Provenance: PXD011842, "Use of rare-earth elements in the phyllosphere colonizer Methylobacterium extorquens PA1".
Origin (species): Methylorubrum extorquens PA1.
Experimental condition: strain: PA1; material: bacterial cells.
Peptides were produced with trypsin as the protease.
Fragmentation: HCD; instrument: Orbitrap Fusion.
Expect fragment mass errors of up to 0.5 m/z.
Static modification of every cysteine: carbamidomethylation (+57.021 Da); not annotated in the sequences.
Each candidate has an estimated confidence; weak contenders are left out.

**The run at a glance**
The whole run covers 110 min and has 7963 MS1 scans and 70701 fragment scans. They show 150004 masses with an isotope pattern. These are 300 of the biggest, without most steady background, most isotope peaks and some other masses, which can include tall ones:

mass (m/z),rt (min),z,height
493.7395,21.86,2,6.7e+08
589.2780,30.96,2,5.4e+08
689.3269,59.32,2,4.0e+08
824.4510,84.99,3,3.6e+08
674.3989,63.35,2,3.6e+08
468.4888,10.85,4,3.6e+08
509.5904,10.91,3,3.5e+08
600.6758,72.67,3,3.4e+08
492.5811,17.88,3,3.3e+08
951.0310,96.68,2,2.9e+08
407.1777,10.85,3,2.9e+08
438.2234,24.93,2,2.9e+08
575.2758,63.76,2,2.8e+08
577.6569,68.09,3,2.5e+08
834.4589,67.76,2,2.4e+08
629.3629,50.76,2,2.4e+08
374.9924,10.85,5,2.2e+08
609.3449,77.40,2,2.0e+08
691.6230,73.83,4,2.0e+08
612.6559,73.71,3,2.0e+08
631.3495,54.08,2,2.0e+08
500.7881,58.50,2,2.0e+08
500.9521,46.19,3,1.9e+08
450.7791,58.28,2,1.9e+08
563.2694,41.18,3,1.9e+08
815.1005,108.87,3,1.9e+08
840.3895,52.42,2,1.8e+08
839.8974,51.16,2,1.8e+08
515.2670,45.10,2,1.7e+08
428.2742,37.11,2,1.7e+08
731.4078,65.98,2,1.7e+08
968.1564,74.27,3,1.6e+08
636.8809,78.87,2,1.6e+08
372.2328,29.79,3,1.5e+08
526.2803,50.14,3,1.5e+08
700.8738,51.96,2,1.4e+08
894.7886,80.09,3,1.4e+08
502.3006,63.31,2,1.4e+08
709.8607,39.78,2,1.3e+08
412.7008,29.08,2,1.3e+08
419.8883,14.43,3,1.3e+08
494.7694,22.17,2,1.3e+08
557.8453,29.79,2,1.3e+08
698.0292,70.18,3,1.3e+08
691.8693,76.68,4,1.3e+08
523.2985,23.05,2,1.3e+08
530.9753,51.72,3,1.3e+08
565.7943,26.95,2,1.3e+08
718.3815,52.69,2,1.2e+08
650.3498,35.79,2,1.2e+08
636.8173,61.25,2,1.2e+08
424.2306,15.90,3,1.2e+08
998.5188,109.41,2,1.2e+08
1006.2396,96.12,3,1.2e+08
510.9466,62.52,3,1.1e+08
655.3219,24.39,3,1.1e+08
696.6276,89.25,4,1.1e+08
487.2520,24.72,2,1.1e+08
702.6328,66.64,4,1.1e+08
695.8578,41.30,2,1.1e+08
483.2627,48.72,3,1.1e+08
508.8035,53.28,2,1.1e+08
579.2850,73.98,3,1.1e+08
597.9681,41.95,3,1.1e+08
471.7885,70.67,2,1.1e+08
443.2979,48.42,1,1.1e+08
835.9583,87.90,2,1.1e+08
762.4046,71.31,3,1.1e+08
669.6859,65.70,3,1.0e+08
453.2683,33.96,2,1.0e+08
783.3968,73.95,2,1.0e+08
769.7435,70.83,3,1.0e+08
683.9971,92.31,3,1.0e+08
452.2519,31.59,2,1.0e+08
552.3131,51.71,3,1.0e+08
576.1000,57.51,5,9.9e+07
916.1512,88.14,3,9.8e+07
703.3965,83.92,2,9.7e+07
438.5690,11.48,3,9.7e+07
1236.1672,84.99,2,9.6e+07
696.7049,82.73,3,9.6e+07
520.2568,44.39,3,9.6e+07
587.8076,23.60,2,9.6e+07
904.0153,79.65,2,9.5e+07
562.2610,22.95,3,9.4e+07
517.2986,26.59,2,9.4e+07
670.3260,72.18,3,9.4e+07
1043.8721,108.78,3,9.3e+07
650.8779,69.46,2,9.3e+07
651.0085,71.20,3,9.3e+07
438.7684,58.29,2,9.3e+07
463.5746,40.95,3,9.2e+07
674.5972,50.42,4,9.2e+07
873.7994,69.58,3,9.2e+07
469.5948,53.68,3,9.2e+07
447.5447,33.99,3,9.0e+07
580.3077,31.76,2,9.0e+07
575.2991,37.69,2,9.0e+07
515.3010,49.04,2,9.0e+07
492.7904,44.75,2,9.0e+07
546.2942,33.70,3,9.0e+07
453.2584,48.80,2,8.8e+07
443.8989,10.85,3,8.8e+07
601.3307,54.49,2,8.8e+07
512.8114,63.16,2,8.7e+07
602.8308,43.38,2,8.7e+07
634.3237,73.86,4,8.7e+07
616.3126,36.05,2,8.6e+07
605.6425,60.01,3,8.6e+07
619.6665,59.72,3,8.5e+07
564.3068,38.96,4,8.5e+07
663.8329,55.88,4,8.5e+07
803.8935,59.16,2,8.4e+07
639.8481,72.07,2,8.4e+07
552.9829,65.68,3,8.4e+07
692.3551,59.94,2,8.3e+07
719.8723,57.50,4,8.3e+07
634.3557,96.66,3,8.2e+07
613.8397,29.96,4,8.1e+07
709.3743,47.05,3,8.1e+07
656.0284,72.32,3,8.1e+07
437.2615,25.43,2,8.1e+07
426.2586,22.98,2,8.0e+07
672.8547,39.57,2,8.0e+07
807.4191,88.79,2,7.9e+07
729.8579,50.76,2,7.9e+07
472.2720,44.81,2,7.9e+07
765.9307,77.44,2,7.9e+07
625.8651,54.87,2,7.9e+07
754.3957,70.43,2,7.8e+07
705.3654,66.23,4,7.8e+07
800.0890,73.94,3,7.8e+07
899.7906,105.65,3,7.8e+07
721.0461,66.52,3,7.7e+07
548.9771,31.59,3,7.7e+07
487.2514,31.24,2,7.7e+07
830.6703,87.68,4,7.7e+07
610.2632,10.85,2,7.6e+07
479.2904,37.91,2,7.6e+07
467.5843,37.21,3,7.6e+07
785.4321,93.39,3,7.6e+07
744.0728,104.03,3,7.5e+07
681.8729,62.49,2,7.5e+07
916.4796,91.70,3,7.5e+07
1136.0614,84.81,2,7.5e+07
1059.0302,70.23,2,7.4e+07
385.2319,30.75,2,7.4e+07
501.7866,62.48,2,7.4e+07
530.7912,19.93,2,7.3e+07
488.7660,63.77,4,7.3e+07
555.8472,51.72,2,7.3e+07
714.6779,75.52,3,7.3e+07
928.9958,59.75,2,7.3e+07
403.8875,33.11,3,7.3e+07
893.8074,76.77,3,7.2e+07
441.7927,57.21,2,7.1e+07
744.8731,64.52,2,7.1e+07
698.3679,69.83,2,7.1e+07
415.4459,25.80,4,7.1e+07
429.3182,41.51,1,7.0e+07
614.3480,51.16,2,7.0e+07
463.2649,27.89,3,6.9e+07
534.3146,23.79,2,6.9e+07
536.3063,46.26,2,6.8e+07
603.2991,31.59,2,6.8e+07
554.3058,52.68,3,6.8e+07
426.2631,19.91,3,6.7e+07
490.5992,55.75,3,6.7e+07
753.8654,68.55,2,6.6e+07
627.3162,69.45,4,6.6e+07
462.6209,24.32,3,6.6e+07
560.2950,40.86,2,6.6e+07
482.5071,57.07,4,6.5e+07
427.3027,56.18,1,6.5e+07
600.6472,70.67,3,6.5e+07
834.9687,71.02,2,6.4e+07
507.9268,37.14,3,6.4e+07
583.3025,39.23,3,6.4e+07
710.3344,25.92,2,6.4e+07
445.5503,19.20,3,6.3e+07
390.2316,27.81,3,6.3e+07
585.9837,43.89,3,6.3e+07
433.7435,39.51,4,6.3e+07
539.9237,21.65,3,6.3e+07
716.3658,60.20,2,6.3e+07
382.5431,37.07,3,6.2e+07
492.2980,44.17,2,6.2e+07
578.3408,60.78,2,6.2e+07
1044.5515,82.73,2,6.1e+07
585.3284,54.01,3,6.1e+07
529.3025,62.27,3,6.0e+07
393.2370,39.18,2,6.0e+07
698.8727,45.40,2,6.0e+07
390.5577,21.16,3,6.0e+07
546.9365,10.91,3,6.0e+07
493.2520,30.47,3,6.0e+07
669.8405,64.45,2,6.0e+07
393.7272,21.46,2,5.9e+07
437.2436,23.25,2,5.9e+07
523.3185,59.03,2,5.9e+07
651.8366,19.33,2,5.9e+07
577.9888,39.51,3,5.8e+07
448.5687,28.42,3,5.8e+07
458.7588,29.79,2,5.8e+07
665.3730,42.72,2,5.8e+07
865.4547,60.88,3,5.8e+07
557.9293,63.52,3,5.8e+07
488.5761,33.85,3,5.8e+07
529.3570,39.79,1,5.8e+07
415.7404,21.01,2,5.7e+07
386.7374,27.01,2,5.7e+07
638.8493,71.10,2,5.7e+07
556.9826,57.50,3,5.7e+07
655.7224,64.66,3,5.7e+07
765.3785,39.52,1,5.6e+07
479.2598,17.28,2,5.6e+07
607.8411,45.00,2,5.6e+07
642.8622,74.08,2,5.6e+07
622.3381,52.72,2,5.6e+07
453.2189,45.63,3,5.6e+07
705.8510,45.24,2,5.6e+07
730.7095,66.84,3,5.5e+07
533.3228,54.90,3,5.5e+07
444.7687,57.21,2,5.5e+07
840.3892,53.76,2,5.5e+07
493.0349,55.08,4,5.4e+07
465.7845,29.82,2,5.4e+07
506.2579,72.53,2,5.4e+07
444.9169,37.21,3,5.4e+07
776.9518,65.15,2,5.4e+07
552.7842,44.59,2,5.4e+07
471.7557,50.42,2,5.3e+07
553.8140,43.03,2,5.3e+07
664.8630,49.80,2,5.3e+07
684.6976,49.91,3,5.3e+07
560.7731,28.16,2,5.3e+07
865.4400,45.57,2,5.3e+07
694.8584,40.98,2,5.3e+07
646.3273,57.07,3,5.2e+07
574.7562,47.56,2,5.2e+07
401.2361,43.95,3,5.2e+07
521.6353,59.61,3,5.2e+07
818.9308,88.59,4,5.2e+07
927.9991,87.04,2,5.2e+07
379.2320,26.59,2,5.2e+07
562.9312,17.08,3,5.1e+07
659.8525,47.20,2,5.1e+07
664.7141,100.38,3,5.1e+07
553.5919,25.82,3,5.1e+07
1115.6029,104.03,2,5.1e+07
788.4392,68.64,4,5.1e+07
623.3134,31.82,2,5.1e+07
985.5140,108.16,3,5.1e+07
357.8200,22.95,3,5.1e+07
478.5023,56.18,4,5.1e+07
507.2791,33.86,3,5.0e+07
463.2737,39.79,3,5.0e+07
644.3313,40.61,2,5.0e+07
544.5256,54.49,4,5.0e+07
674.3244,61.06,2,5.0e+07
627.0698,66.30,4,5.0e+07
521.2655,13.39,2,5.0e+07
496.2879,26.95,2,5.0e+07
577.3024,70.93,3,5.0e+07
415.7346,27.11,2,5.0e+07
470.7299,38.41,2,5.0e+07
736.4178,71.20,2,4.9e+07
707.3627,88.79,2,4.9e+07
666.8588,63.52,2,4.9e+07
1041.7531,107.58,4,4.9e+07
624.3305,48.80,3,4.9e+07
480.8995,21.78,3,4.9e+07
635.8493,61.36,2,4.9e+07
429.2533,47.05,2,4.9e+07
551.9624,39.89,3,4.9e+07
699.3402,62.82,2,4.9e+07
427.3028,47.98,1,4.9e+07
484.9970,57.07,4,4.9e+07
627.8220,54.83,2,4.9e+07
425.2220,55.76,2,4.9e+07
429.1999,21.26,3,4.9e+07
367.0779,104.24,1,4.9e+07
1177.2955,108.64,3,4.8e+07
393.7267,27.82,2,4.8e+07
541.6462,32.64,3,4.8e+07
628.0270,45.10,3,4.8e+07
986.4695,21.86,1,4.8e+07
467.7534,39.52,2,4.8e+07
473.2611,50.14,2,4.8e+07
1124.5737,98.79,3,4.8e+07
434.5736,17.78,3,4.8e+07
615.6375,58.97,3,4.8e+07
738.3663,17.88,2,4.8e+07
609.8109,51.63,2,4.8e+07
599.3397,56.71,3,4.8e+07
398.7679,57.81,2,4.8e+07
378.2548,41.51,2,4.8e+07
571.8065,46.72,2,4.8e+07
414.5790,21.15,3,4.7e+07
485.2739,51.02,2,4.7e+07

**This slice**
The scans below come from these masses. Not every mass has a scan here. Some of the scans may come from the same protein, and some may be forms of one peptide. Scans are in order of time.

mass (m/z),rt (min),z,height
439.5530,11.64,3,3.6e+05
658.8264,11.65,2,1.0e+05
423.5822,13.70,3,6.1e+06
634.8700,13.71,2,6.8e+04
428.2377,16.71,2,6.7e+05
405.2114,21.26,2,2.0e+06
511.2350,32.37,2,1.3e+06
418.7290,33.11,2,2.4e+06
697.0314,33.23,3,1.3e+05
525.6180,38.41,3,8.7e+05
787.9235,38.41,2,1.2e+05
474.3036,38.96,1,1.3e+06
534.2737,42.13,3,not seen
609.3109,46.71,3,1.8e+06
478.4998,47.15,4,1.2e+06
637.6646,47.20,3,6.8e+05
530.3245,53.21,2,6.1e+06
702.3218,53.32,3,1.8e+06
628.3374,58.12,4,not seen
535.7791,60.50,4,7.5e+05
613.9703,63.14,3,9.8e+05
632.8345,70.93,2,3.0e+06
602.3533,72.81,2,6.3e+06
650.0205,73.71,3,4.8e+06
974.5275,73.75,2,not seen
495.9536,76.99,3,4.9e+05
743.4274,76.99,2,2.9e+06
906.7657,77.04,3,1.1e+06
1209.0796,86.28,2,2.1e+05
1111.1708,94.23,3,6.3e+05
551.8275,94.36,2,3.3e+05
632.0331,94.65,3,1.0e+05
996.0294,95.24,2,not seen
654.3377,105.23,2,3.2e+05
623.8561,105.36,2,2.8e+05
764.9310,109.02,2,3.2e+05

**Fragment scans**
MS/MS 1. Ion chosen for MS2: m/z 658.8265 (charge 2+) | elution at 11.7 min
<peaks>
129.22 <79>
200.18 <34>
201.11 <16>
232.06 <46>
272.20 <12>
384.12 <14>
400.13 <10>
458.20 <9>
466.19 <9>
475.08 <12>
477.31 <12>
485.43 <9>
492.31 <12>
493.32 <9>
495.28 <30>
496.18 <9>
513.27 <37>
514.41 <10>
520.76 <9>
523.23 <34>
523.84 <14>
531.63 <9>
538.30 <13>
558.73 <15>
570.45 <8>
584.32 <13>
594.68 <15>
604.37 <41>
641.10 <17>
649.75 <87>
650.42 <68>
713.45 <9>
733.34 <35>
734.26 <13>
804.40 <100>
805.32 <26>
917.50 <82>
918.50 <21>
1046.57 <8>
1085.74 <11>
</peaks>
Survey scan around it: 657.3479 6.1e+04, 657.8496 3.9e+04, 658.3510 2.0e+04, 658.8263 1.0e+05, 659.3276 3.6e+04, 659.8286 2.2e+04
Leading candidate: EAAKLAEEQDGR - firm
Fragment annotation: 232.06 [y2], 475.08 [y4], 604.37 [y5], 733.34 [y6], 804.40 [y7], 917.50 [y8], 523.23 [y9++], 558.73 [y10++], 594.68 [y11++], 272.20 [b3], 400.13 [b4], 513.27 [b5], 584.32 [b6], 713.45 [b7], 1085.74 [b10], 458.20 [y4-NH3], 495.28 [b5-H2O], 485.43 [a5], 649.75 [precursor-H2O++], 514.41 [b5 13C], 734.26 [y6 13C], 805.32 [y7 13C], 918.50 [y8 13C]

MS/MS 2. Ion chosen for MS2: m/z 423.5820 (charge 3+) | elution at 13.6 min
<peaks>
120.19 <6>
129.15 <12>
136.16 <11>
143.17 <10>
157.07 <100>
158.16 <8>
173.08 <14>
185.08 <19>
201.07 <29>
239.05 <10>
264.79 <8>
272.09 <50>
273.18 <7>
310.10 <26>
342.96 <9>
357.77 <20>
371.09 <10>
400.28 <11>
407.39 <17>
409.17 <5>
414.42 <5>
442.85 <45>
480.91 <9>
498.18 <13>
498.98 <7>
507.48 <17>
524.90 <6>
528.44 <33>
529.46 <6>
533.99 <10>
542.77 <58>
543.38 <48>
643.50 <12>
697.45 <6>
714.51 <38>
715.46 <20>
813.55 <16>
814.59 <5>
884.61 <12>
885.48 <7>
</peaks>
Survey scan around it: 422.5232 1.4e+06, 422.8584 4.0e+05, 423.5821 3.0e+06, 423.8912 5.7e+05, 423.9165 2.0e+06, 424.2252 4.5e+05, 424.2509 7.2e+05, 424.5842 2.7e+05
Leading candidate: AIAEAVADKKPR - firm
Fragment annotation: 400.28 [y3], 528.44 [y4], 264.79 [y4++], 643.50 [y5], 714.51 [y6], 357.77 [y6++], 239.05 [y6+++], 813.55 [y7], 407.39 [y7++], 884.61 [y8], 442.85 [y8++], 507.48 [y9++], 542.77 [y10++], 185.08 [b2], 371.09 [b8++], 697.45 [y6-NH3], 533.99 [y10-H2O++], 157.07 [y1-H2O or a2], 272.09 [y2 or y7+++], 529.46 [y4 13C], 715.46 [y6 13C], 814.59 [y7 13C], 885.48 [y8 13C]

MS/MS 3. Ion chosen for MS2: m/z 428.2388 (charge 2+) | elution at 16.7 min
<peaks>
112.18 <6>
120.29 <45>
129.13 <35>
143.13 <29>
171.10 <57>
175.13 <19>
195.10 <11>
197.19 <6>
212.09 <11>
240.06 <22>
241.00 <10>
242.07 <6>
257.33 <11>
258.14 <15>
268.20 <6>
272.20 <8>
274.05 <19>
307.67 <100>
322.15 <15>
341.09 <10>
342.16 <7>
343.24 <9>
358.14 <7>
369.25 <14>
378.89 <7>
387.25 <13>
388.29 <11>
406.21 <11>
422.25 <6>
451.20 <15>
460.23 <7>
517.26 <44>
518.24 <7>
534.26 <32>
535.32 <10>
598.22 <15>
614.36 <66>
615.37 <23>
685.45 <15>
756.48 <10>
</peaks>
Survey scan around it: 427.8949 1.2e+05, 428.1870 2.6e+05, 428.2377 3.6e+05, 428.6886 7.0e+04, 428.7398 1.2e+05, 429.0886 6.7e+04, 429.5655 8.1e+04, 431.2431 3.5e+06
Leading candidate: VAAPGGEVR - firm
Fragment annotation: 175.13 [y1], 274.05 [y2], 460.23 [y4], 517.26 [y5], 614.36 [y6], 307.67 [y6++], 685.45 [y7], 343.24 [y7++], 756.48 [y8], 378.89 [y8++], 171.10 [b2], 143.13 [a2], 518.24 [y5 13C], 615.37 [y6 13C]

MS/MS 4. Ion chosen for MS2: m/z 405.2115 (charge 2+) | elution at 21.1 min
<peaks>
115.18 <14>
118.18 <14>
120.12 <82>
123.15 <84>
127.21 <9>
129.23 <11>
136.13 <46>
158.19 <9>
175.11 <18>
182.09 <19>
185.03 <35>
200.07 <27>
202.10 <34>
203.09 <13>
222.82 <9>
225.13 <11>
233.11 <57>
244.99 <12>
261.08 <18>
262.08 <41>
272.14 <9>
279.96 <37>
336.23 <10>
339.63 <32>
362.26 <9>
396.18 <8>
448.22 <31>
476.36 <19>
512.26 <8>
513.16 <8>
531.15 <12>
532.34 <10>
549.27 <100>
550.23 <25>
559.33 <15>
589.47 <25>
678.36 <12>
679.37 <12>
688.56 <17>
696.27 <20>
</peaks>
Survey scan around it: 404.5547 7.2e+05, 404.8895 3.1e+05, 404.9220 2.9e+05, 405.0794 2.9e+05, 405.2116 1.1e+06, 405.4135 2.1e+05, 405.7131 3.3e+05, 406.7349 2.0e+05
Leading candidate: LFTGESR - firm
Fragment annotation: 175.11 [y1], 262.08 [y2], 448.22 [y4], 549.27 [y5], 696.27 [y6], 261.08 [b2], 362.26 [b3], 233.11 [a2], 396.18 [precursor-H2O++], 120.12 [imm. F], 550.23 [y5 13C]

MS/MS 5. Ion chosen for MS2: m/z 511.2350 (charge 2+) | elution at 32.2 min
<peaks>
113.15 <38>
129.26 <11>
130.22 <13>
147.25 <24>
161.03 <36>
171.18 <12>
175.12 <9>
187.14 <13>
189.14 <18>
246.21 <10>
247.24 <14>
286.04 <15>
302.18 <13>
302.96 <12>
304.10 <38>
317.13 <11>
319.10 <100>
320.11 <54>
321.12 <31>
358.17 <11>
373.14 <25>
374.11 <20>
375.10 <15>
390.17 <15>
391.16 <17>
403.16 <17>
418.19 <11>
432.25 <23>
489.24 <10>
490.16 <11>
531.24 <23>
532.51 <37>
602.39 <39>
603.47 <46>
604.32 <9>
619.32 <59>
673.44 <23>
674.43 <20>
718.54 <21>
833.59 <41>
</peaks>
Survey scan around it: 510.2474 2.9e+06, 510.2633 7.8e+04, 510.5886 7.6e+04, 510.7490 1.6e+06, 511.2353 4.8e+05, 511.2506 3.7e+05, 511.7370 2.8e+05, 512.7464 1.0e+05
Leading candidate: GMDVSEVER - firm
Fragment annotation: 175.12 [y1], 532.51 [y4], 833.59 [y7], 189.14 [b2], 490.16 [b5], 171.18 [b2-H2O], 161.03 [a2], 304.10 [b3 or y2], 403.16 [b4 or y3], 619.32 [y5 or b6], 718.54 [y6 or b7]

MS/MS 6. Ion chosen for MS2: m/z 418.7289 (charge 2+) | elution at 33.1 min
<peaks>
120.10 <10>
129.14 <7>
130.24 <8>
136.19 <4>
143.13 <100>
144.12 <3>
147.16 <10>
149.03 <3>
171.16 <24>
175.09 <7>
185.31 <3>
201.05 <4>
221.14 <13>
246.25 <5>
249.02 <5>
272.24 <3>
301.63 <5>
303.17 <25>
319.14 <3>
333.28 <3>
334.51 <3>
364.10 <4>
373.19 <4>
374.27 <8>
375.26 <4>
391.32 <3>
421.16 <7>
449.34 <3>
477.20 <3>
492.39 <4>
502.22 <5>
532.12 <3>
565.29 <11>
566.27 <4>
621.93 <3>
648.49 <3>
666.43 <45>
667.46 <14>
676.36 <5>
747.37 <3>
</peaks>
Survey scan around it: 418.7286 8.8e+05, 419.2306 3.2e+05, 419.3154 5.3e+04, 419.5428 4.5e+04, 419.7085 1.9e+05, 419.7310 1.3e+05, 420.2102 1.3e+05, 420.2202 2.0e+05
Leading candidate: AVTFDGVK - fair
Fragment annotation: 147.16 [y1], 246.25 [y2], 303.17 [y3], 565.29 [y5], 666.43 [y6], 171.16 [b2], 272.24 [b3], 129.14 [y1-H2O], 130.24 [y1-NH3], 747.37 [y7-H2O], 143.13 [a2], 120.10 [imm. F], 566.27 [y5 13C], 667.46 [y6 13C]

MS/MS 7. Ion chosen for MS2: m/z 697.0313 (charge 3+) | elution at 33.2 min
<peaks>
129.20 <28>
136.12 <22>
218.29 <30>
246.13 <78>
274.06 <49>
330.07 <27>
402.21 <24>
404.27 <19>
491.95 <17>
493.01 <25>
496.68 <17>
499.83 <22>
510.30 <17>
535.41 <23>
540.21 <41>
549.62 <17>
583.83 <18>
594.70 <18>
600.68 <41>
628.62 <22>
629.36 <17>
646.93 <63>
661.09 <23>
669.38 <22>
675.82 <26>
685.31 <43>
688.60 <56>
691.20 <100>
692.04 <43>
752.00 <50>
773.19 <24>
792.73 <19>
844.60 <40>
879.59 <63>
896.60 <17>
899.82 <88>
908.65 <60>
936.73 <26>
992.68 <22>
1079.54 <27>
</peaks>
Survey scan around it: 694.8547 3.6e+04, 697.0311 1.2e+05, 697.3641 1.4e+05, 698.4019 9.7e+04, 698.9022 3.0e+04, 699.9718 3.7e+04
Leading candidate: CIQGKPIVNSISMKEGEAK - firm
Fragment annotation: 218.29 [y2], 404.27 [y4], 879.59 [y8], 1079.54 [y10], 540.21 [y10++], 646.93 [y12++], 752.00 [y14++], 844.60 [y16++], 908.65 [y17++], 274.06 [b2], 402.21 [b3], 896.60 [b8], 549.62 [b10++], 936.73 [b17++], 129.20 [y1-H2O], 246.13 [a2], 496.68 [y9++ or b9-H2O++], 992.68 [y9 or b9-H2O], 691.20 [precursor-H2O+++]

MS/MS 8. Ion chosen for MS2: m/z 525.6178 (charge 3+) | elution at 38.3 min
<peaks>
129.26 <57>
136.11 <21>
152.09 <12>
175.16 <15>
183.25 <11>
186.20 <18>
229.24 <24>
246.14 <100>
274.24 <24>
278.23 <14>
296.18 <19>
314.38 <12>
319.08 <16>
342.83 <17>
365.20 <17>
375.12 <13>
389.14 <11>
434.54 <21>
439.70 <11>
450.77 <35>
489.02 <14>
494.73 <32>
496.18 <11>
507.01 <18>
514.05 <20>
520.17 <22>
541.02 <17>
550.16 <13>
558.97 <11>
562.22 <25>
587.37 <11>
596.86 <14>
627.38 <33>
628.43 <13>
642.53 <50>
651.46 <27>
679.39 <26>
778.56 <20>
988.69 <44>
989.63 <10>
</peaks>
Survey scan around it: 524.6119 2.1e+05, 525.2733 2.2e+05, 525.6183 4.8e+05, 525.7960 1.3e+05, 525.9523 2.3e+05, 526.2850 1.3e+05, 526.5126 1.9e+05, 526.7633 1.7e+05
Relative to scan 7, this peptide measures about 514.24 Da lighter. Shared peaks include that scan's b2. Moved by the same mass, divided by the ion's charge: that scan's y8 to 365.20 (y3 here), y14++ to 494.73 (y9++ here), y17++ to 651.46 (y12++ here).
Leading candidate: CIQGKPIVNSISMK - firm
Fragment annotation: 278.23 [y2], 365.20 [y3], 183.25 [y3++], 679.39 [y6], 778.56 [y7], 988.69 [y9], 494.73 [y9++], 558.97 [y10++], 651.46 [y12++], 274.24 [b2], 587.37 [b5], 342.83 [b6++], 129.26 [y1-H2O], 642.53 [y12-H2O++], 246.14 [a2], 989.63 [y9 13C]

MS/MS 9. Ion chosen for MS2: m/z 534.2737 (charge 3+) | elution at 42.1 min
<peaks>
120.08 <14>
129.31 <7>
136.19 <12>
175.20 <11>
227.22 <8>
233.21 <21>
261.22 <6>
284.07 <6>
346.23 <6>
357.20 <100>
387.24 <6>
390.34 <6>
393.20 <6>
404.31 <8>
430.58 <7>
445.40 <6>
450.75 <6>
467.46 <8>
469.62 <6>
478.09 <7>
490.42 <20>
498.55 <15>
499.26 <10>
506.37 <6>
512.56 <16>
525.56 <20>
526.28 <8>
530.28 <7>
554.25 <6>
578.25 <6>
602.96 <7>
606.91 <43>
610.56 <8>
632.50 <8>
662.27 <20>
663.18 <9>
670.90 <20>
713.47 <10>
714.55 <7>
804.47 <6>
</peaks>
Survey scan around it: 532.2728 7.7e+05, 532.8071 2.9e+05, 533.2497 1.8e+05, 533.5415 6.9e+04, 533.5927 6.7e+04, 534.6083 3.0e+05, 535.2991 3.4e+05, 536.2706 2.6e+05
Leading candidate: FLQGPETDPRDVAR - good
Fragment annotation: 175.20 [y1], 713.47 [y6], 357.20 [y6++], 578.25 [y10++], 606.91 [y11++], 670.90 [y12++], 261.22 [b2], 387.24 [b7++], 526.28 [b5-NH3], 233.21 [a2], 120.08 [imm. F]

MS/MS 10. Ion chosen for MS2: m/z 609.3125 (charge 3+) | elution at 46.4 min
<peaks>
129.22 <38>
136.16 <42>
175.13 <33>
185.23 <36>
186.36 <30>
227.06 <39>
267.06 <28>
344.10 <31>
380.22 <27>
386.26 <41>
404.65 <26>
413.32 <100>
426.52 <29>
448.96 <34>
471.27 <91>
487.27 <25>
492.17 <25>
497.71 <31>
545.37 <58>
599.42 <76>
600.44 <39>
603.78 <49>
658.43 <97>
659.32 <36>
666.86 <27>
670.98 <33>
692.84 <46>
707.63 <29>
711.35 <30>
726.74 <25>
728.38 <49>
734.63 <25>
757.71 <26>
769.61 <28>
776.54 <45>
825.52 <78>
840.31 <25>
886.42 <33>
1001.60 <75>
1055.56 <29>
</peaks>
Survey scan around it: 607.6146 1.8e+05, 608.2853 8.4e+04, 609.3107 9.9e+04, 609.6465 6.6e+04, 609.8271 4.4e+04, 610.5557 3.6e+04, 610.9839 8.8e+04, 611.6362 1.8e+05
Leading candidate: GRYPAILDDPEQGPAAR - firm
Fragment annotation: 175.13 [y1], 471.27 [y5], 599.42 [y6], 728.38 [y7], 825.52 [y8], 413.32 [y8++], 1055.56 [y10], 545.37 [b5], 658.43 [b6], 386.26 [b7++], 886.42 [b8], 1001.60 [b9], 492.17 [b9-H2O++], 136.16 [imm. Y], 600.44 [y6 13C], 659.32 [b6 13C]

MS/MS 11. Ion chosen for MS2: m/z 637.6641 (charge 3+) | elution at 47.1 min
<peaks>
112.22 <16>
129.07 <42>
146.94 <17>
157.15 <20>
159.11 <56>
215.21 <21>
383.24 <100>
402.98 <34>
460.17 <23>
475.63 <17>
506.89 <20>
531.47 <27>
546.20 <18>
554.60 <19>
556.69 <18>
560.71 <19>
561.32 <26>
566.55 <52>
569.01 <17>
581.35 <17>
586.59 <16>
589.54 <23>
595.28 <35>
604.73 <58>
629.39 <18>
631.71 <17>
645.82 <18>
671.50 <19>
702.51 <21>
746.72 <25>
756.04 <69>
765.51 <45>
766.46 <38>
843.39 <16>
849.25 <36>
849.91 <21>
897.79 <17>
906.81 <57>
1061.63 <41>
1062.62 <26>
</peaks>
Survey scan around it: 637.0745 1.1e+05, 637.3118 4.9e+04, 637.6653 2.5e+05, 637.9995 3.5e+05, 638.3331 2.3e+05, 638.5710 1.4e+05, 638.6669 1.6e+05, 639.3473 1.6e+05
Leading candidate: VDWSAYKPAKPSFTGTR - good
Fragment annotation: 581.35 [y5], 765.51 [y7], 1061.63 [y10], 531.47 [y10++], 595.28 [y11++], 475.63 [y13+++], 756.04 [y14++], 849.25 [y15++], 566.55 [y15+++], 906.81 [y16++], 604.73 [y16+++], 215.21 [b2], 546.20 [b15+++], 157.15 [y1-H2O], 586.59 [y11-H2O++], 631.71 [precursor-H2O+++], 159.11 [imm. W], 1062.62 [y10 13C]

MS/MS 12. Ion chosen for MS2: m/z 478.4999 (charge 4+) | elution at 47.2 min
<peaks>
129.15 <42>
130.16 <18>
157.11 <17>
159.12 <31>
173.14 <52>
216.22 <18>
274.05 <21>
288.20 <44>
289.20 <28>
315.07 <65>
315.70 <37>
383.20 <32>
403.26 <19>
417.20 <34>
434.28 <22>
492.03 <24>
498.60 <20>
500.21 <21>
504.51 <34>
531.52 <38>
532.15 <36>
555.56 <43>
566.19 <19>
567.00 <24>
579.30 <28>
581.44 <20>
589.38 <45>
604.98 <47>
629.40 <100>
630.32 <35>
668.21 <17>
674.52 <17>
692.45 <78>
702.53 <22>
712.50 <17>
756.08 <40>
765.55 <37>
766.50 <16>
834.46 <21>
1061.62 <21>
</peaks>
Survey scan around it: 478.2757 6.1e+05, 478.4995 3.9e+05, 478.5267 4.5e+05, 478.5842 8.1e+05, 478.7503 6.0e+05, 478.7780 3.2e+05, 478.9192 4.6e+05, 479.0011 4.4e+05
The same neutral mass as scan 11, at another charge and at about the same time. Recurring here: that scan's y5, y7, y10, y10++, y14++ and y16+++.
Leading candidate: VDWSAYKPAKPSFTGTR - firm
Fragment annotation: 434.28 [y4], 581.44 [y5], 668.21 [y6], 765.55 [y7], 1061.62 [y10], 531.52 [y10++], 712.50 [y13++], 756.08 [y14++], 504.51 [y14+++], 604.98 [y16+++], 157.11 [y1-H2O], 159.12 [imm. W], 766.50 [y7 13C]

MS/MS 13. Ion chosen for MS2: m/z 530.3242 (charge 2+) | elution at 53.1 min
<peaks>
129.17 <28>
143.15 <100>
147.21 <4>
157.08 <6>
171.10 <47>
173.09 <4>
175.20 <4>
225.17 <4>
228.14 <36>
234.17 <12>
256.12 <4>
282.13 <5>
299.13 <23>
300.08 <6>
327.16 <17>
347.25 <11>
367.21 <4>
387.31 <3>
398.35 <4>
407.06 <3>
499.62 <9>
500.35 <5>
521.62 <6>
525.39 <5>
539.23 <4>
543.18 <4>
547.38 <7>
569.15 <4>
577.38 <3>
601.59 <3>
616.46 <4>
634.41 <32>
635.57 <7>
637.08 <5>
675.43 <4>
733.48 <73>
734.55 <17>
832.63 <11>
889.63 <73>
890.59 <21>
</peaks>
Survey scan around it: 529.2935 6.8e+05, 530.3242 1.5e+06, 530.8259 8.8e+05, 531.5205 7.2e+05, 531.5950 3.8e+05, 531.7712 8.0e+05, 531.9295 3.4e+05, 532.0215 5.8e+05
Leading candidate: AVGVVSSLISK - firm
Fragment annotation: 147.21 [y1], 234.17 [y2], 347.25 [y3], 547.38 [y5], 634.41 [y6], 733.48 [y7], 367.21 [y7++], 832.63 [y8], 889.63 [y9], 171.10 [b2], 228.14 [b3], 327.16 [b4], 129.17 [y1-H2O], 616.46 [y6-H2O], 143.15 [a2], 299.13 [a4], 398.35 [a5], 635.57 [y6 13C], 734.55 [y7 13C], 890.59 [y9 13C]

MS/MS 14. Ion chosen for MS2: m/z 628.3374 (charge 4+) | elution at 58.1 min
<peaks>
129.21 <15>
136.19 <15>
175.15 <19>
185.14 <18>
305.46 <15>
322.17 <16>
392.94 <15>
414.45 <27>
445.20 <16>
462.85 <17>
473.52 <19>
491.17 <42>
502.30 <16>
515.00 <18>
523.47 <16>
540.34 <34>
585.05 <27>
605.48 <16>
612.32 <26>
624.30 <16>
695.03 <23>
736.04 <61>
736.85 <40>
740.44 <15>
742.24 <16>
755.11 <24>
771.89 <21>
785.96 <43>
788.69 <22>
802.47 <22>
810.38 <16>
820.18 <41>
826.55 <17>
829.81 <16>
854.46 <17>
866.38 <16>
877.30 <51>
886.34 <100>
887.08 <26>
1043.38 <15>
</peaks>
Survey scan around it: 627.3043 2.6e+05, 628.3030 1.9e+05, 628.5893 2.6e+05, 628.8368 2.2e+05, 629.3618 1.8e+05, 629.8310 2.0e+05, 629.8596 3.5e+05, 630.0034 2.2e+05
Leading candidate: TIRETLPHAHISGGVSNLSFAFR - good
Fragment annotation: 175.15 [y1], 322.17 [y2], 540.34 [y4], 740.44 [y6], 854.46 [y7], 736.04 [b14++], 491.17 [b14+++], 886.34 [b17++], 820.18 [b16-H2O++]

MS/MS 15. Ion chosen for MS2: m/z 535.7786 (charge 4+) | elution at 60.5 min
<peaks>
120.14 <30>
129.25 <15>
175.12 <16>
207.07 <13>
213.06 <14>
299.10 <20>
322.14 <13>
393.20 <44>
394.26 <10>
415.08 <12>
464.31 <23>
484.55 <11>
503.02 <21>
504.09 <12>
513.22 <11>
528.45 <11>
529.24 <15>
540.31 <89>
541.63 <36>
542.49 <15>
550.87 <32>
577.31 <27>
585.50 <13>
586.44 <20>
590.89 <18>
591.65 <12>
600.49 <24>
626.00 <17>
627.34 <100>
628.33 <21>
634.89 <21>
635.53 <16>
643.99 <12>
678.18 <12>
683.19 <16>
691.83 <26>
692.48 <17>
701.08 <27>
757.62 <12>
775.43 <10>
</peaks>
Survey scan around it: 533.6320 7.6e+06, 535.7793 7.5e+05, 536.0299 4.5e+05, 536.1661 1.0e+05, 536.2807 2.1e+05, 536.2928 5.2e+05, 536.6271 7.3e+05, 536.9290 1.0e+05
Compared with scan 14, this peptide measures about 370.24 Da lighter. The peaks in common include scan 14's y1, y2 and y4. Shifted by that mass, divided by the ion's charge: that scan's b14++ to 550.87 (b11++ here), b17++ to 701.08 (b14++ here).
Leading candidate: ETLPHAHISGGVSNLSFAFR - firm
Fragment annotation: 175.12 [y1], 322.14 [y2], 393.20 [y3], 540.31 [y4], 627.34 [y5], 678.18 [y13++], 550.87 [b11++], 600.49 [b12++], 643.99 [b13++], 701.08 [b14++], 757.62 [b15++], 213.06 [b2-H2O], 634.89 [b13-H2O++], 120.14 [imm. F], 394.26 [y3 13C], 628.33 [y5 13C]

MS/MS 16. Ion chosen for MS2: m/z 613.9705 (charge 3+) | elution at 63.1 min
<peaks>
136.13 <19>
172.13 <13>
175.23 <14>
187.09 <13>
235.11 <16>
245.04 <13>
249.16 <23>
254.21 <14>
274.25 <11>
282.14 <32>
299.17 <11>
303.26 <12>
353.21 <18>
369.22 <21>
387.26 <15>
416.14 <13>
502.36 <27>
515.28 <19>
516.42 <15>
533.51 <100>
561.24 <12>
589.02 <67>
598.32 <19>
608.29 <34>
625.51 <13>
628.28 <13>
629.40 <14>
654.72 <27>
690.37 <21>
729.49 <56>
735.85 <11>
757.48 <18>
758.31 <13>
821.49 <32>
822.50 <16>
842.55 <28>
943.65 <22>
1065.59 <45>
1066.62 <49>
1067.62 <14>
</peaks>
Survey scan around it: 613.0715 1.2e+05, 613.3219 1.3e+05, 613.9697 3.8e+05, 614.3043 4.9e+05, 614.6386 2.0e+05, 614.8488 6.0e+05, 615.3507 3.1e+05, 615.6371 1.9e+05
Leading candidate: QAVAYLEPFMEEEKR - firm
Fragment annotation: 175.23 [y1], 303.26 [y2], 561.24 [y4], 690.37 [y5], 821.49 [y6], 1065.59 [y8], 533.51 [y8++], 654.72 [y10++], 735.85 [y11++], 299.17 [b3], 589.02 [y9-H2O++], 282.14 [b3-NH3], 353.21 [b4-NH3], 515.28 [b5-H2O], 628.28 [b6-H2O], 629.40 [b6-NH3], 757.48 [b7-H2O], 172.13 [a2], 608.29 [precursor-H2O+++], 136.13 [imm. Y], 822.50 [y6 13C]

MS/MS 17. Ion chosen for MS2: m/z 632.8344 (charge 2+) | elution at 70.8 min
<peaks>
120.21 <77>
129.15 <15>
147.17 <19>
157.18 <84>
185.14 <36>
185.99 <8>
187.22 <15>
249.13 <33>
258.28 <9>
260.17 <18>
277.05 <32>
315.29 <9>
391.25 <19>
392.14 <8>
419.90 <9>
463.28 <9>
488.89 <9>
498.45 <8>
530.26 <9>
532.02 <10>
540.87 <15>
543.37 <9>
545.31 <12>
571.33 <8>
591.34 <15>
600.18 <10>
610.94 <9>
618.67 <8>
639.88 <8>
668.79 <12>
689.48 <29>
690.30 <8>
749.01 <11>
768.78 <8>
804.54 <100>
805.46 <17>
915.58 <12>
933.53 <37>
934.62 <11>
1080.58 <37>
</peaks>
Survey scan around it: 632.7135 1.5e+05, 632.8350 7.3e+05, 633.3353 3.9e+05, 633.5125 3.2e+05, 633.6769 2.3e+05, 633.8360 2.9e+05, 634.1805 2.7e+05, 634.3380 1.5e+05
Leading candidate: ALFEDAQVMLK - firm
Fragment annotation: 147.17 [y1], 260.17 [y2], 391.25 [y3], 689.48 [y6], 804.54 [y7], 933.53 [y8], 1080.58 [y9], 540.87 [y9++], 185.14 [b2], 129.15 [y1-H2O], 915.58 [y8-H2O], 157.18 [a2], 120.21 [imm. F], 690.30 [y6 13C], 805.46 [y7 13C], 934.62 [y8 13C]

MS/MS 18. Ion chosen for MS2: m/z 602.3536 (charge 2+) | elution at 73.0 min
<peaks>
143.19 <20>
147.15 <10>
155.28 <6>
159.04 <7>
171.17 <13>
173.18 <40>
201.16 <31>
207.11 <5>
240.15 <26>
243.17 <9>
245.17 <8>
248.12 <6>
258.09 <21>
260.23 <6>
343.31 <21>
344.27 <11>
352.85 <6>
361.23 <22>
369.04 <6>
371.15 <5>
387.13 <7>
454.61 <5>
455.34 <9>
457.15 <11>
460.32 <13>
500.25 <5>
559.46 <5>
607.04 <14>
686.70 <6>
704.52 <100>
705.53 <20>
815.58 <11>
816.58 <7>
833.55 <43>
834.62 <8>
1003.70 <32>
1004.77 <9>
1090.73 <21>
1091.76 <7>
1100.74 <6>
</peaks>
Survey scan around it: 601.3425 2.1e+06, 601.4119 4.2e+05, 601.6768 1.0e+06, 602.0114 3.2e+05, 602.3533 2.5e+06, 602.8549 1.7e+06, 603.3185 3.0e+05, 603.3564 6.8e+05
Leading candidate: LSGLEPFVLTK - firm
Fragment annotation: 147.15 [y1], 248.12 [y2], 361.23 [y3], 460.32 [y4], 704.52 [y6], 352.85 [y6++], 833.55 [y7], 1003.70 [y9], 1090.73 [y10], 201.16 [b2], 258.09 [b3], 371.15 [b4], 500.25 [b5], 240.15 [b3-H2O], 173.18 [a2], 343.31 [a4 or y3-H2O], 815.58 [y7-H2O or a8], 705.53 [y6 13C], 834.62 [y7 13C], 1004.77 [y9 13C], 1091.76 [y10 13C]

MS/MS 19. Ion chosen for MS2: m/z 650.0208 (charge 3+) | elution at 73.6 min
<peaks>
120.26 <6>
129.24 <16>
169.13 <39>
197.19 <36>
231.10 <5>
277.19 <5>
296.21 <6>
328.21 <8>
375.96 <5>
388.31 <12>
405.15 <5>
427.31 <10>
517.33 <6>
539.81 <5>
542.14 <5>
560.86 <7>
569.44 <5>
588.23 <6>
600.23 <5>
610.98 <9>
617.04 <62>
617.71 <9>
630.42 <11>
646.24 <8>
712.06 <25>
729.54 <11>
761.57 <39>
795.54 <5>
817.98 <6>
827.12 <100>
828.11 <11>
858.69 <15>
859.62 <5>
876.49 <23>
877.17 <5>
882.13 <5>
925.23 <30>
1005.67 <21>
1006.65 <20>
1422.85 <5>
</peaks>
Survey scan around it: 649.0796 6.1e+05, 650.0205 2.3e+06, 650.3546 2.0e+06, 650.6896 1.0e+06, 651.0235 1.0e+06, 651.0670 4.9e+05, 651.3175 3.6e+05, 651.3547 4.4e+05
Leading candidate: VPVMVDSSKFEVIEAGLK - firm
Fragment annotation: 388.31 [y4], 517.33 [y5], 630.42 [y6], 729.54 [y7], 858.69 [y8], 1005.67 [y9], 610.98 [y11++], 1422.85 [y13], 712.06 [y13++], 761.57 [y14++], 827.12 [y15++], 876.49 [y16++], 925.23 [y17++], 617.04 [y17+++], 197.19 [b2], 296.21 [b3], 427.31 [b4], 129.24 [y1-H2O], 817.98 [y15-H2O++], 169.13 [a2], 120.26 [imm. F], 859.62 [y8 13C]

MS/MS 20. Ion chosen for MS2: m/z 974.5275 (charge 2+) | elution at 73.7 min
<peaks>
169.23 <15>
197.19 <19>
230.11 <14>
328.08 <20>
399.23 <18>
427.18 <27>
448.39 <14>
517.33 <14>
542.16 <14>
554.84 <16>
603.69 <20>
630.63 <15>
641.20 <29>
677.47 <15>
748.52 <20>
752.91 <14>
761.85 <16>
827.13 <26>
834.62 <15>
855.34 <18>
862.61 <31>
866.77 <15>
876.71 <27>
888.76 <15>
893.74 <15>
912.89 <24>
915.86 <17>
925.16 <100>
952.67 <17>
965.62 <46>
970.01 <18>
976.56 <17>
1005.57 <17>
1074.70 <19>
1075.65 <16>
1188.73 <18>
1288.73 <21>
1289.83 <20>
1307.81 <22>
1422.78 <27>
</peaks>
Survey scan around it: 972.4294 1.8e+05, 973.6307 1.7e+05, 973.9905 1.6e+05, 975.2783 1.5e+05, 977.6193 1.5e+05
Same neutral mass as scan 19, at another charge and at about the same time. Shared peaks include scan 19's b4, y5, y6, y9, y13, y15++, y16++ and y17++.
Leading candidate: VPVMVDSSKFEVIEAGLK - firm
Fragment annotation: 517.33 [y5], 630.63 [y6], 1005.57 [y9], 1307.81 [y12], 1422.78 [y13], 827.13 [y15++], 876.71 [y16++], 925.16 [y17++], 197.19 [b2], 427.18 [b4], 641.20 [b6], 169.23 [a2], 399.23 [a4], 965.62 [precursor-H2O++]

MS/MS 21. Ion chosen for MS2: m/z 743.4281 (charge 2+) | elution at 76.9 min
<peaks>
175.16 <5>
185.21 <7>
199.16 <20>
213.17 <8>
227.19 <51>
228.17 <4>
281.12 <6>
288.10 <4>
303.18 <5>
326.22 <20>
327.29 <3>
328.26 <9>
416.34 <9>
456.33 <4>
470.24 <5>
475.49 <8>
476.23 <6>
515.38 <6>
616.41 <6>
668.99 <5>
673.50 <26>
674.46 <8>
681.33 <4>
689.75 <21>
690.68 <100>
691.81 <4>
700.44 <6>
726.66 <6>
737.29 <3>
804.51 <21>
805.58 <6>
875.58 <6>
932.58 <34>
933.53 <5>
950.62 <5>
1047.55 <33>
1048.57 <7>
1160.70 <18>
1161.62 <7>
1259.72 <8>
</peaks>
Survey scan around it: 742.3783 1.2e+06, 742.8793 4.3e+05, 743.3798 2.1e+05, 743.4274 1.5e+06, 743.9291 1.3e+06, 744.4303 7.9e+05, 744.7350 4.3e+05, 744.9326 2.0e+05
Leading candidate: ILVLDGAMGTVIQR - firm
Fragment annotation: 175.16 [y1], 303.18 [y2], 416.34 [y3], 515.38 [y4], 616.41 [y5], 673.50 [y6], 804.51 [y7], 875.58 [y8], 932.58 [y9], 1047.55 [y10], 1160.70 [y11], 1259.72 [y12], 227.19 [b2], 326.22 [b3], 199.16 [a2], 674.46 [y6 13C], 805.58 [y7 13C], 933.53 [y9 13C], 1048.57 [y10 13C], 1161.62 [y11 13C]

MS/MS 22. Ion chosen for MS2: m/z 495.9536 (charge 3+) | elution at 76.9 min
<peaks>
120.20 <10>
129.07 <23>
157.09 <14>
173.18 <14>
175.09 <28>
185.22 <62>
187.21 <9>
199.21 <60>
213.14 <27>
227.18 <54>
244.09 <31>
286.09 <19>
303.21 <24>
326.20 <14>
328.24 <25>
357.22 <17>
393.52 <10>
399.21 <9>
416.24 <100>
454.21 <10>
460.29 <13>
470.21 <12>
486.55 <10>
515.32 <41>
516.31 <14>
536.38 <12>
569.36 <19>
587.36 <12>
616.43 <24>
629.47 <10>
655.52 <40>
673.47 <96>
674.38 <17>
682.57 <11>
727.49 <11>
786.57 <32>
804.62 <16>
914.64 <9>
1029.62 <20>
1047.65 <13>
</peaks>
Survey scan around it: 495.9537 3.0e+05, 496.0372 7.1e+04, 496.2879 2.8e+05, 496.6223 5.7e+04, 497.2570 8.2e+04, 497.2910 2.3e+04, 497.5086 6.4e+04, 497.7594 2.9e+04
Same neutral mass as scan 21, at another charge and at about the same time. Recurring here: scan 21's b3, y1, y2, y3, y4, y5, y6 and y10.
Leading candidate: ILVLDGAMGTVIQR - firm
Fragment annotation: 175.09 [y1], 303.21 [y2], 416.24 [y3], 515.32 [y4], 616.43 [y5], 673.47 [y6], 1047.65 [y10], 227.18 [b2], 326.20 [b3], 486.55 [b10++], 157.09 [y1-H2O], 286.09 [y2-NH3], 399.21 [y3-NH3], 199.21 [a2], 516.31 [y4 13C], 674.38 [y6 13C]

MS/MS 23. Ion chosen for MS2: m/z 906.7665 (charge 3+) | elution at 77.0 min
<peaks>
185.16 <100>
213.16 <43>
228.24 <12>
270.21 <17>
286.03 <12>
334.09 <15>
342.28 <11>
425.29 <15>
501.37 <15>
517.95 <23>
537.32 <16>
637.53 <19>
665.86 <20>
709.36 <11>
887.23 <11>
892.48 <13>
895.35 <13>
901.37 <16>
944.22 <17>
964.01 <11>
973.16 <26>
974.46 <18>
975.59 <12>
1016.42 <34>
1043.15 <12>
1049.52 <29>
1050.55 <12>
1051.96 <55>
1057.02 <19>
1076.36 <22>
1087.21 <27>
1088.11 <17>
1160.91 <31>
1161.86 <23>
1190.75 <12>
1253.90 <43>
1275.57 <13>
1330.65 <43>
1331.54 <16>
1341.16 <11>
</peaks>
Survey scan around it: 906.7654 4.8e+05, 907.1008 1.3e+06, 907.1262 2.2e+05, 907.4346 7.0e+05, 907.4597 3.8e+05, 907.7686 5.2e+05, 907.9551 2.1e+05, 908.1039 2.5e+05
Leading candidate: LVGEFAASGLVNMVGGCCGTTPDHIR - good
Fragment annotation: 425.29 [y3], 1330.65 [y12], 665.86 [y12++], 944.22 [y17++], 1016.42 [y19++], 1051.96 [y20++], 1087.21 [y21++], 1160.91 [y22++], 1253.90 [y24++], 213.16 [b2], 270.21 [b3], 185.16 [a2], 637.53 [y5 or y11++], 1331.54 [y12 13C]

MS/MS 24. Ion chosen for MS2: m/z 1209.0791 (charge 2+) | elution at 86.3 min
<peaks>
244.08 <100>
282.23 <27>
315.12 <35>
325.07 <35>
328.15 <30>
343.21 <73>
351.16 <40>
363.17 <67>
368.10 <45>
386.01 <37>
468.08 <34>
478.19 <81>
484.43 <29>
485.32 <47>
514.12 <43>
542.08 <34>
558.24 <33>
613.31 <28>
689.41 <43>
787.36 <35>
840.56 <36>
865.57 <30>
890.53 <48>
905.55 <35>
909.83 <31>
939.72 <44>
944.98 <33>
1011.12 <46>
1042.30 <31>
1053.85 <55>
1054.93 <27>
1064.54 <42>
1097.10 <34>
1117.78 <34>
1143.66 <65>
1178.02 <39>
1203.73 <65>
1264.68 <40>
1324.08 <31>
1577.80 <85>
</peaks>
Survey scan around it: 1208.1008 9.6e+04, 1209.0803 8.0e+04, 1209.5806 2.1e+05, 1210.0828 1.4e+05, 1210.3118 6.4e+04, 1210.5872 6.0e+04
Leading candidate: DQVAAGAQVIDVNMDEGLLDSEK - good
Fragment annotation: 363.17 [y3], 478.19 [y4], 890.53 [y8], 1577.80 [y14], 244.08 [b2], 343.21 [b3], 485.32 [b5], 613.31 [b7], 840.56 [b9], 1264.68 [b13-NH3], 315.12 [a3]

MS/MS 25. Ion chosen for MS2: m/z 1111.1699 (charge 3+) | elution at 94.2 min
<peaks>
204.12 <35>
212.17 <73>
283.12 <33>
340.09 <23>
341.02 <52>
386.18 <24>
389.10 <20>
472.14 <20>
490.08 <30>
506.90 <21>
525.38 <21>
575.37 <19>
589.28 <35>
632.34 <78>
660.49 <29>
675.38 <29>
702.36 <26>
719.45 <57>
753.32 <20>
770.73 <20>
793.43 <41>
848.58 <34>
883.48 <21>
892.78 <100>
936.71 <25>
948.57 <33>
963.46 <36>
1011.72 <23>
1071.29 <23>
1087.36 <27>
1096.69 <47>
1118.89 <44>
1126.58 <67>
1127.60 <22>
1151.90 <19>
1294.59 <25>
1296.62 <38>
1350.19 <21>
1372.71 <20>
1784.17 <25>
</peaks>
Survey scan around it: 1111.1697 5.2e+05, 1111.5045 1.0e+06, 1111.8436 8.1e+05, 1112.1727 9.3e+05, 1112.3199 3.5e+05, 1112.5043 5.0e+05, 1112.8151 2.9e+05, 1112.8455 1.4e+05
Leading candidate: ICDTLVCAYPNAGLPNEFGLYDESPEAMGK - good
Fragment annotation: 204.12 [y2], 632.34 [y6], 719.45 [y7], 848.58 [y8], 963.46 [y9], 1126.58 [y10], 1296.62 [y12], 892.78 [y16++], 1118.89 [y21++], 389.10 [b3], 490.08 [b4], 702.36 [b6], 1096.69 [b9], 883.48 [y16-H2O++], 472.14 [b4-H2O], 575.37 [a5], 1127.60 [y10 13C]

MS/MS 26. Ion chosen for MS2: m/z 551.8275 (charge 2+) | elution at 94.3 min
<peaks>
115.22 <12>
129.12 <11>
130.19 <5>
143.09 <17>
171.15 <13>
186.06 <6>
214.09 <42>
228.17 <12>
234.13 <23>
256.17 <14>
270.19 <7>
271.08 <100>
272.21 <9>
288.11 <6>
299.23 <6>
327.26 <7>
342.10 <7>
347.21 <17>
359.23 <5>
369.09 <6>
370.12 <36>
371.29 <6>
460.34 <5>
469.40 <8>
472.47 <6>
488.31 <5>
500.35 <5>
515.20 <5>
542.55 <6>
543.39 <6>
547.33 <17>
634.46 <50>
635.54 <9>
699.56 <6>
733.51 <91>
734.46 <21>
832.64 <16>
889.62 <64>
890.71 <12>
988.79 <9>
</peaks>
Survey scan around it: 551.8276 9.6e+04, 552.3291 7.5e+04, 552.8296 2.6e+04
Against scan 13, the neutral mass is about 43.01 Da heavier. Shared peaks include scan 13's y2, y3, y5, y6, y7, y8 and y9. Shifted by that mass: that scan's b2 to 214.09, b3 to 271.08, b4 to 370.12.
Leading candidate: (+43.01)-AVGVVSSLISK - good
Fragment annotation: 234.13 [y2], 347.21 [y3], 460.34 [y4], 547.33 [y5], 634.46 [y6], 733.51 [y7], 832.64 [y8], 889.62 [y9], 988.79 [y10], 115.22 [b1], 214.09 [b2], 271.08 [b3], 370.12 [b4], 469.40 [b5], 129.12 [y1-H2O], 186.06 [a2], 342.10 [a4], 371.29 [b4 13C], 635.54 [y6 13C], 734.46 [y7 13C], 890.71 [y9 13C]

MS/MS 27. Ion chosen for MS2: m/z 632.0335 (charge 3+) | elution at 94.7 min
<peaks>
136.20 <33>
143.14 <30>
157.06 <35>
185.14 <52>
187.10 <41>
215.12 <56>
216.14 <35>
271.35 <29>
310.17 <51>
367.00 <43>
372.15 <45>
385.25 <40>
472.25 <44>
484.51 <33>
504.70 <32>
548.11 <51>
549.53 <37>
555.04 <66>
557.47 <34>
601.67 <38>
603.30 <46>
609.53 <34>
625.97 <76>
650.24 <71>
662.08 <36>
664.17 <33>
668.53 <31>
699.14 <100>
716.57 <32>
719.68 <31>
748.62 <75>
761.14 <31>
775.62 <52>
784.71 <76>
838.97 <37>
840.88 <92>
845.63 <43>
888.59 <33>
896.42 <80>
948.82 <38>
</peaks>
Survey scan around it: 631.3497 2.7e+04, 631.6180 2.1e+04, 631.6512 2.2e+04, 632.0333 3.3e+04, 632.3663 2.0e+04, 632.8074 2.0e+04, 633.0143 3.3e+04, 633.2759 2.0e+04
Leading candidate: LTLAVVMALHELATNAVK - good
Fragment annotation: 603.30 [y6], 716.57 [y7], 845.63 [y8], 548.11 [y10++], 699.14 [y13++], 748.62 [y14++], 840.88 [y16++], 215.12 [b2], 187.10 [a2], 625.97 [precursor-H2O+++]

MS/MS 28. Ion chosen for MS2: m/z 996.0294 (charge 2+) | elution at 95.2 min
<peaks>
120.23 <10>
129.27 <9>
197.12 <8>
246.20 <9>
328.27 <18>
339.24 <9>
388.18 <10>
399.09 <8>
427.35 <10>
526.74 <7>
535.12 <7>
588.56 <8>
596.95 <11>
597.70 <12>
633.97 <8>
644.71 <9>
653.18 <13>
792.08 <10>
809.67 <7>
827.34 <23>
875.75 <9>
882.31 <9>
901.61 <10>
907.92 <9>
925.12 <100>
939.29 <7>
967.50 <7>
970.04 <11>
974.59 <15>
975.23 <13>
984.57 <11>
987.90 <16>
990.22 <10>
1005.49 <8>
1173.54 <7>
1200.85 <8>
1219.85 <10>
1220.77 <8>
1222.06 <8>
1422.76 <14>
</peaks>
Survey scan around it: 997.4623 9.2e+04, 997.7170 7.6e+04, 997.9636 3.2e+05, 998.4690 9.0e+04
Leading candidate: (+43.01)-VPVMVDSSKFEVIEAGLK - tentative
Fragment annotation: 388.18 [y4], 1005.49 [y9], 1422.76 [y13], 827.34 [y15++], 925.12 [y17++], 339.24 [b3], 987.90 [precursor-NH3++], 120.23 [imm. F]

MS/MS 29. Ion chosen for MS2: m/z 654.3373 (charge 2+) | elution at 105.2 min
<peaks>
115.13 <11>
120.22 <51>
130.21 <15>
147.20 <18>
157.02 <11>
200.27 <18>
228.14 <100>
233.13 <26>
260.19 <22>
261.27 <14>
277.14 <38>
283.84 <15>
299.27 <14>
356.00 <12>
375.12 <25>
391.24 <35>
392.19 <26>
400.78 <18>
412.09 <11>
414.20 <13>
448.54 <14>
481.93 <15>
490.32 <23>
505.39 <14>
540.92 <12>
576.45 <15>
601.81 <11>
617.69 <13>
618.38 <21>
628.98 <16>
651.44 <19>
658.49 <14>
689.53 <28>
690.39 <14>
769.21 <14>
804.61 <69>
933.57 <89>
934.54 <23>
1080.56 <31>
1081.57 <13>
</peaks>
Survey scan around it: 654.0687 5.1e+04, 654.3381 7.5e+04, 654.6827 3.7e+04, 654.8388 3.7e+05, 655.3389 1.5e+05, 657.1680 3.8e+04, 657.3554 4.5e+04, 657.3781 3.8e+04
Relative to scan 17, the neutral mass is about 43.01 Da heavier. Recurring here: scan 17's y1, y2, y3, y6, y7, y8, y9 and y9++. Moved by the same mass: scan 17's b2 to 228.14.
Leading candidate: (+43.01)-ALFEDAQVMLK - good
Fragment annotation: 147.20 [y1], 260.19 [y2], 391.24 [y3], 490.32 [y4], 618.38 [y5], 689.53 [y6], 804.61 [y7], 933.57 [y8], 1080.56 [y9], 540.92 [y9++], 115.13 [b1], 228.14 [b2], 375.12 [b3], 200.27 [a2], 120.22 [imm. F], 934.54 [y8 13C], 1081.57 [y9 13C]

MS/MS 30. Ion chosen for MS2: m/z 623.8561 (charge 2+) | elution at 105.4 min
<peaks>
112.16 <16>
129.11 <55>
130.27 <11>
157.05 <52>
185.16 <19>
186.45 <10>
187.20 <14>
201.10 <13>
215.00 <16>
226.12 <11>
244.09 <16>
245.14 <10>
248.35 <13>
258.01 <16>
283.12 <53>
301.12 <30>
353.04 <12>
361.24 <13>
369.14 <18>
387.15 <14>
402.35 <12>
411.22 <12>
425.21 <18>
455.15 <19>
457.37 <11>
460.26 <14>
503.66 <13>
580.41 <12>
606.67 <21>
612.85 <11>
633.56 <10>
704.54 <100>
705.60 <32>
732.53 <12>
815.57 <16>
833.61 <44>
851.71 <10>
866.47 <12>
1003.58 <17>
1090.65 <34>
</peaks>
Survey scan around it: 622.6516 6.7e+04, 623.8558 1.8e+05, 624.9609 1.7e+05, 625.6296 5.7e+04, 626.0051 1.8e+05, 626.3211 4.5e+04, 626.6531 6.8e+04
Against scan 18, this peptide measures about 43.00 Da heavier. Shared peaks include scan 18's y3, y4, y6, y7, y9 and y10. Moved by the same mass: that scan's b2 to 244.09, b3 to 301.12.
Leading candidate: (+43.01)-LSGLEPFVLTK - good
Fragment annotation: 361.24 [y3], 460.26 [y4], 704.54 [y6], 833.61 [y7], 1003.58 [y9], 1090.65 [y10], 157.05 [b1], 244.09 [b2], 301.12 [b3], 226.12 [b2-H2O], 283.12 [b3-H2O], 129.11 [a1], 705.60 [y6 13C]

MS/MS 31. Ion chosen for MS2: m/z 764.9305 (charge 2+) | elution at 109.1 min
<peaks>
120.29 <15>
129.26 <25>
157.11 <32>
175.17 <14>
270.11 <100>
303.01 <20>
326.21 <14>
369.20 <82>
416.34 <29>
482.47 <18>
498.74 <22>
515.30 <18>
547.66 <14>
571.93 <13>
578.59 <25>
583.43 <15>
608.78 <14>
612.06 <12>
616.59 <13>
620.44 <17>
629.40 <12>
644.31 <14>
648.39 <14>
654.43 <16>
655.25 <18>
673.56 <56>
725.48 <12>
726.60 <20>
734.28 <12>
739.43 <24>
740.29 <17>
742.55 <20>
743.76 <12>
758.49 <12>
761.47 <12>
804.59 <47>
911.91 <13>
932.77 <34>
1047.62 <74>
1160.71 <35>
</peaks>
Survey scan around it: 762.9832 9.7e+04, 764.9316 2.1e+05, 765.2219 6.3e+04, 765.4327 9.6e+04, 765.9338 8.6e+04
Against scan 21, this peptide measures about 43.00 Da heavier. Shared peaks include scan 21's y3, y4, y5, y6, y7, y9, y10 and y11. Shifted by that mass: that scan's b2 to 270.11, b3 to 369.20.
Leading candidate: (+43.01)-ILVLDGAMGTVIQR - good
Fragment annotation: 175.17 [y1], 303.01 [y2], 416.34 [y3], 515.30 [y4], 616.59 [y5], 673.56 [y6], 804.59 [y7], 932.77 [y9], 1047.62 [y10], 1160.71 [y11], 157.11 [b1], 270.11 [b2], 369.20 [b3], 482.47 [b4], 654.43 [b6], 725.48 [b7], 129.26 [a1]

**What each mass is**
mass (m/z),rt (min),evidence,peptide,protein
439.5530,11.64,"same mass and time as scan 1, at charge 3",EAAKLAEEQDGR,metH
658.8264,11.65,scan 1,EAAKLAEEQDGR,metH
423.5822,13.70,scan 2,AIAEAVADKKPR,metH
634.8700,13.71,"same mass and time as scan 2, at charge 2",AIAEAVADKKPR,metH
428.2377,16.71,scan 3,VAAPGGEVR,Blue-light-activated histidine kinase (A0AAX3WK05)
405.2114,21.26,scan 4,LFTGESR,metH
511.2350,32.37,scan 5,GMDVSEVER,metH
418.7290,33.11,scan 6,AVTFDGVK (uncertain),"metH, if the peptide is right"
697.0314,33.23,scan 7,CIQGKPIVNSISMKEGEAK,metH
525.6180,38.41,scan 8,CIQGKPIVNSISMK,metH
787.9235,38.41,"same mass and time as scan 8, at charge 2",CIQGKPIVNSISMK,metH
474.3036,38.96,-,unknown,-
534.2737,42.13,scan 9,FLQGPETDPRDVAR,Blue-light-activated histidine kinase (A0AAX3WK05)
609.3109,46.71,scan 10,GRYPAILDDPEQGPAAR,metH
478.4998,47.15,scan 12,VDWSAYKPAKPSFTGTR,metH
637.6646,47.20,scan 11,VDWSAYKPAKPSFTGTR,metH
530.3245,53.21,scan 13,AVGVVSSLISK,metH
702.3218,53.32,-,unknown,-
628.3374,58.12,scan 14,TIRETLPHAHISGGVSNLSFAFR,metH
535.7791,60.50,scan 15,ETLPHAHISGGVSNLSFAFR,metH
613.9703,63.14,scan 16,QAVAYLEPFMEEEKR,metH
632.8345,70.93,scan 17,ALFEDAQVMLK,metH
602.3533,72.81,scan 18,LSGLEPFVLTK,metH
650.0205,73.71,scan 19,VPVMVDSSKFEVIEAGLK,metH
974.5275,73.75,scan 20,VPVMVDSSKFEVIEAGLK,metH
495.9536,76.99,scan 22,ILVLDGAMGTVIQR,metH
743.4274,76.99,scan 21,ILVLDGAMGTVIQR,metH
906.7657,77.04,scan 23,LVGEFAASGLVNMVGGCCGTTPDHIR,metH
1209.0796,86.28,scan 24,DQVAAGAQVIDVNMDEGLLDSEK,metH
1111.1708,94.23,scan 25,ICDTLVCAYPNAGLPNEFGLYDESPEAMGK,metH
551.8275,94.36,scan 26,(+43.01)-AVGVVSSLISK,metH
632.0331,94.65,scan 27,LTLAVVMALHELATNAVK,Blue-light-activated histidine kinase (A0AAX3WK05)
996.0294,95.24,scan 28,(+43.01)-VPVMVDSSKFEVIEAGLK (only a guess),"metH, if the peptide is right"
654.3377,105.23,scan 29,(+43.01)-ALFEDAQVMLK,metH
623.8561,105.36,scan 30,(+43.01)-LSGLEPFVLTK,metH
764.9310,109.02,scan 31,(+43.01)-ILVLDGAMGTVIQR,metH

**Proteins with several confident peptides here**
- Scans 1, 2, 4, 5, 7, 8, 10, 11, 12, 13, 14, 15, 16, 17, 18, 19, 20, 21, 22, 23, 24, 25, 26, 29, 30 and 31: 19 peptides of Methionine synthase (metH, A0AAX3WM97, Methylorubrum extorquens). These scans cover residues 24-37, 121-132, 271-338, 349-359, 396-418, 436-472, 555-577, 733-747, 876-886, 929-945, 972-999, 1027-1033 and 1223-1231 of its 1250 residues. Scans 6 and 28 may belong here too.
- Scans 3, 9 and 27: 3 peptides of Blue-light-activated histidine kinase (KEC54_04370, A0AAX3WK05, Methylorubrum extorquens). These scans cover residues 72-85, 247-255 and 386-403 of its 488 residues.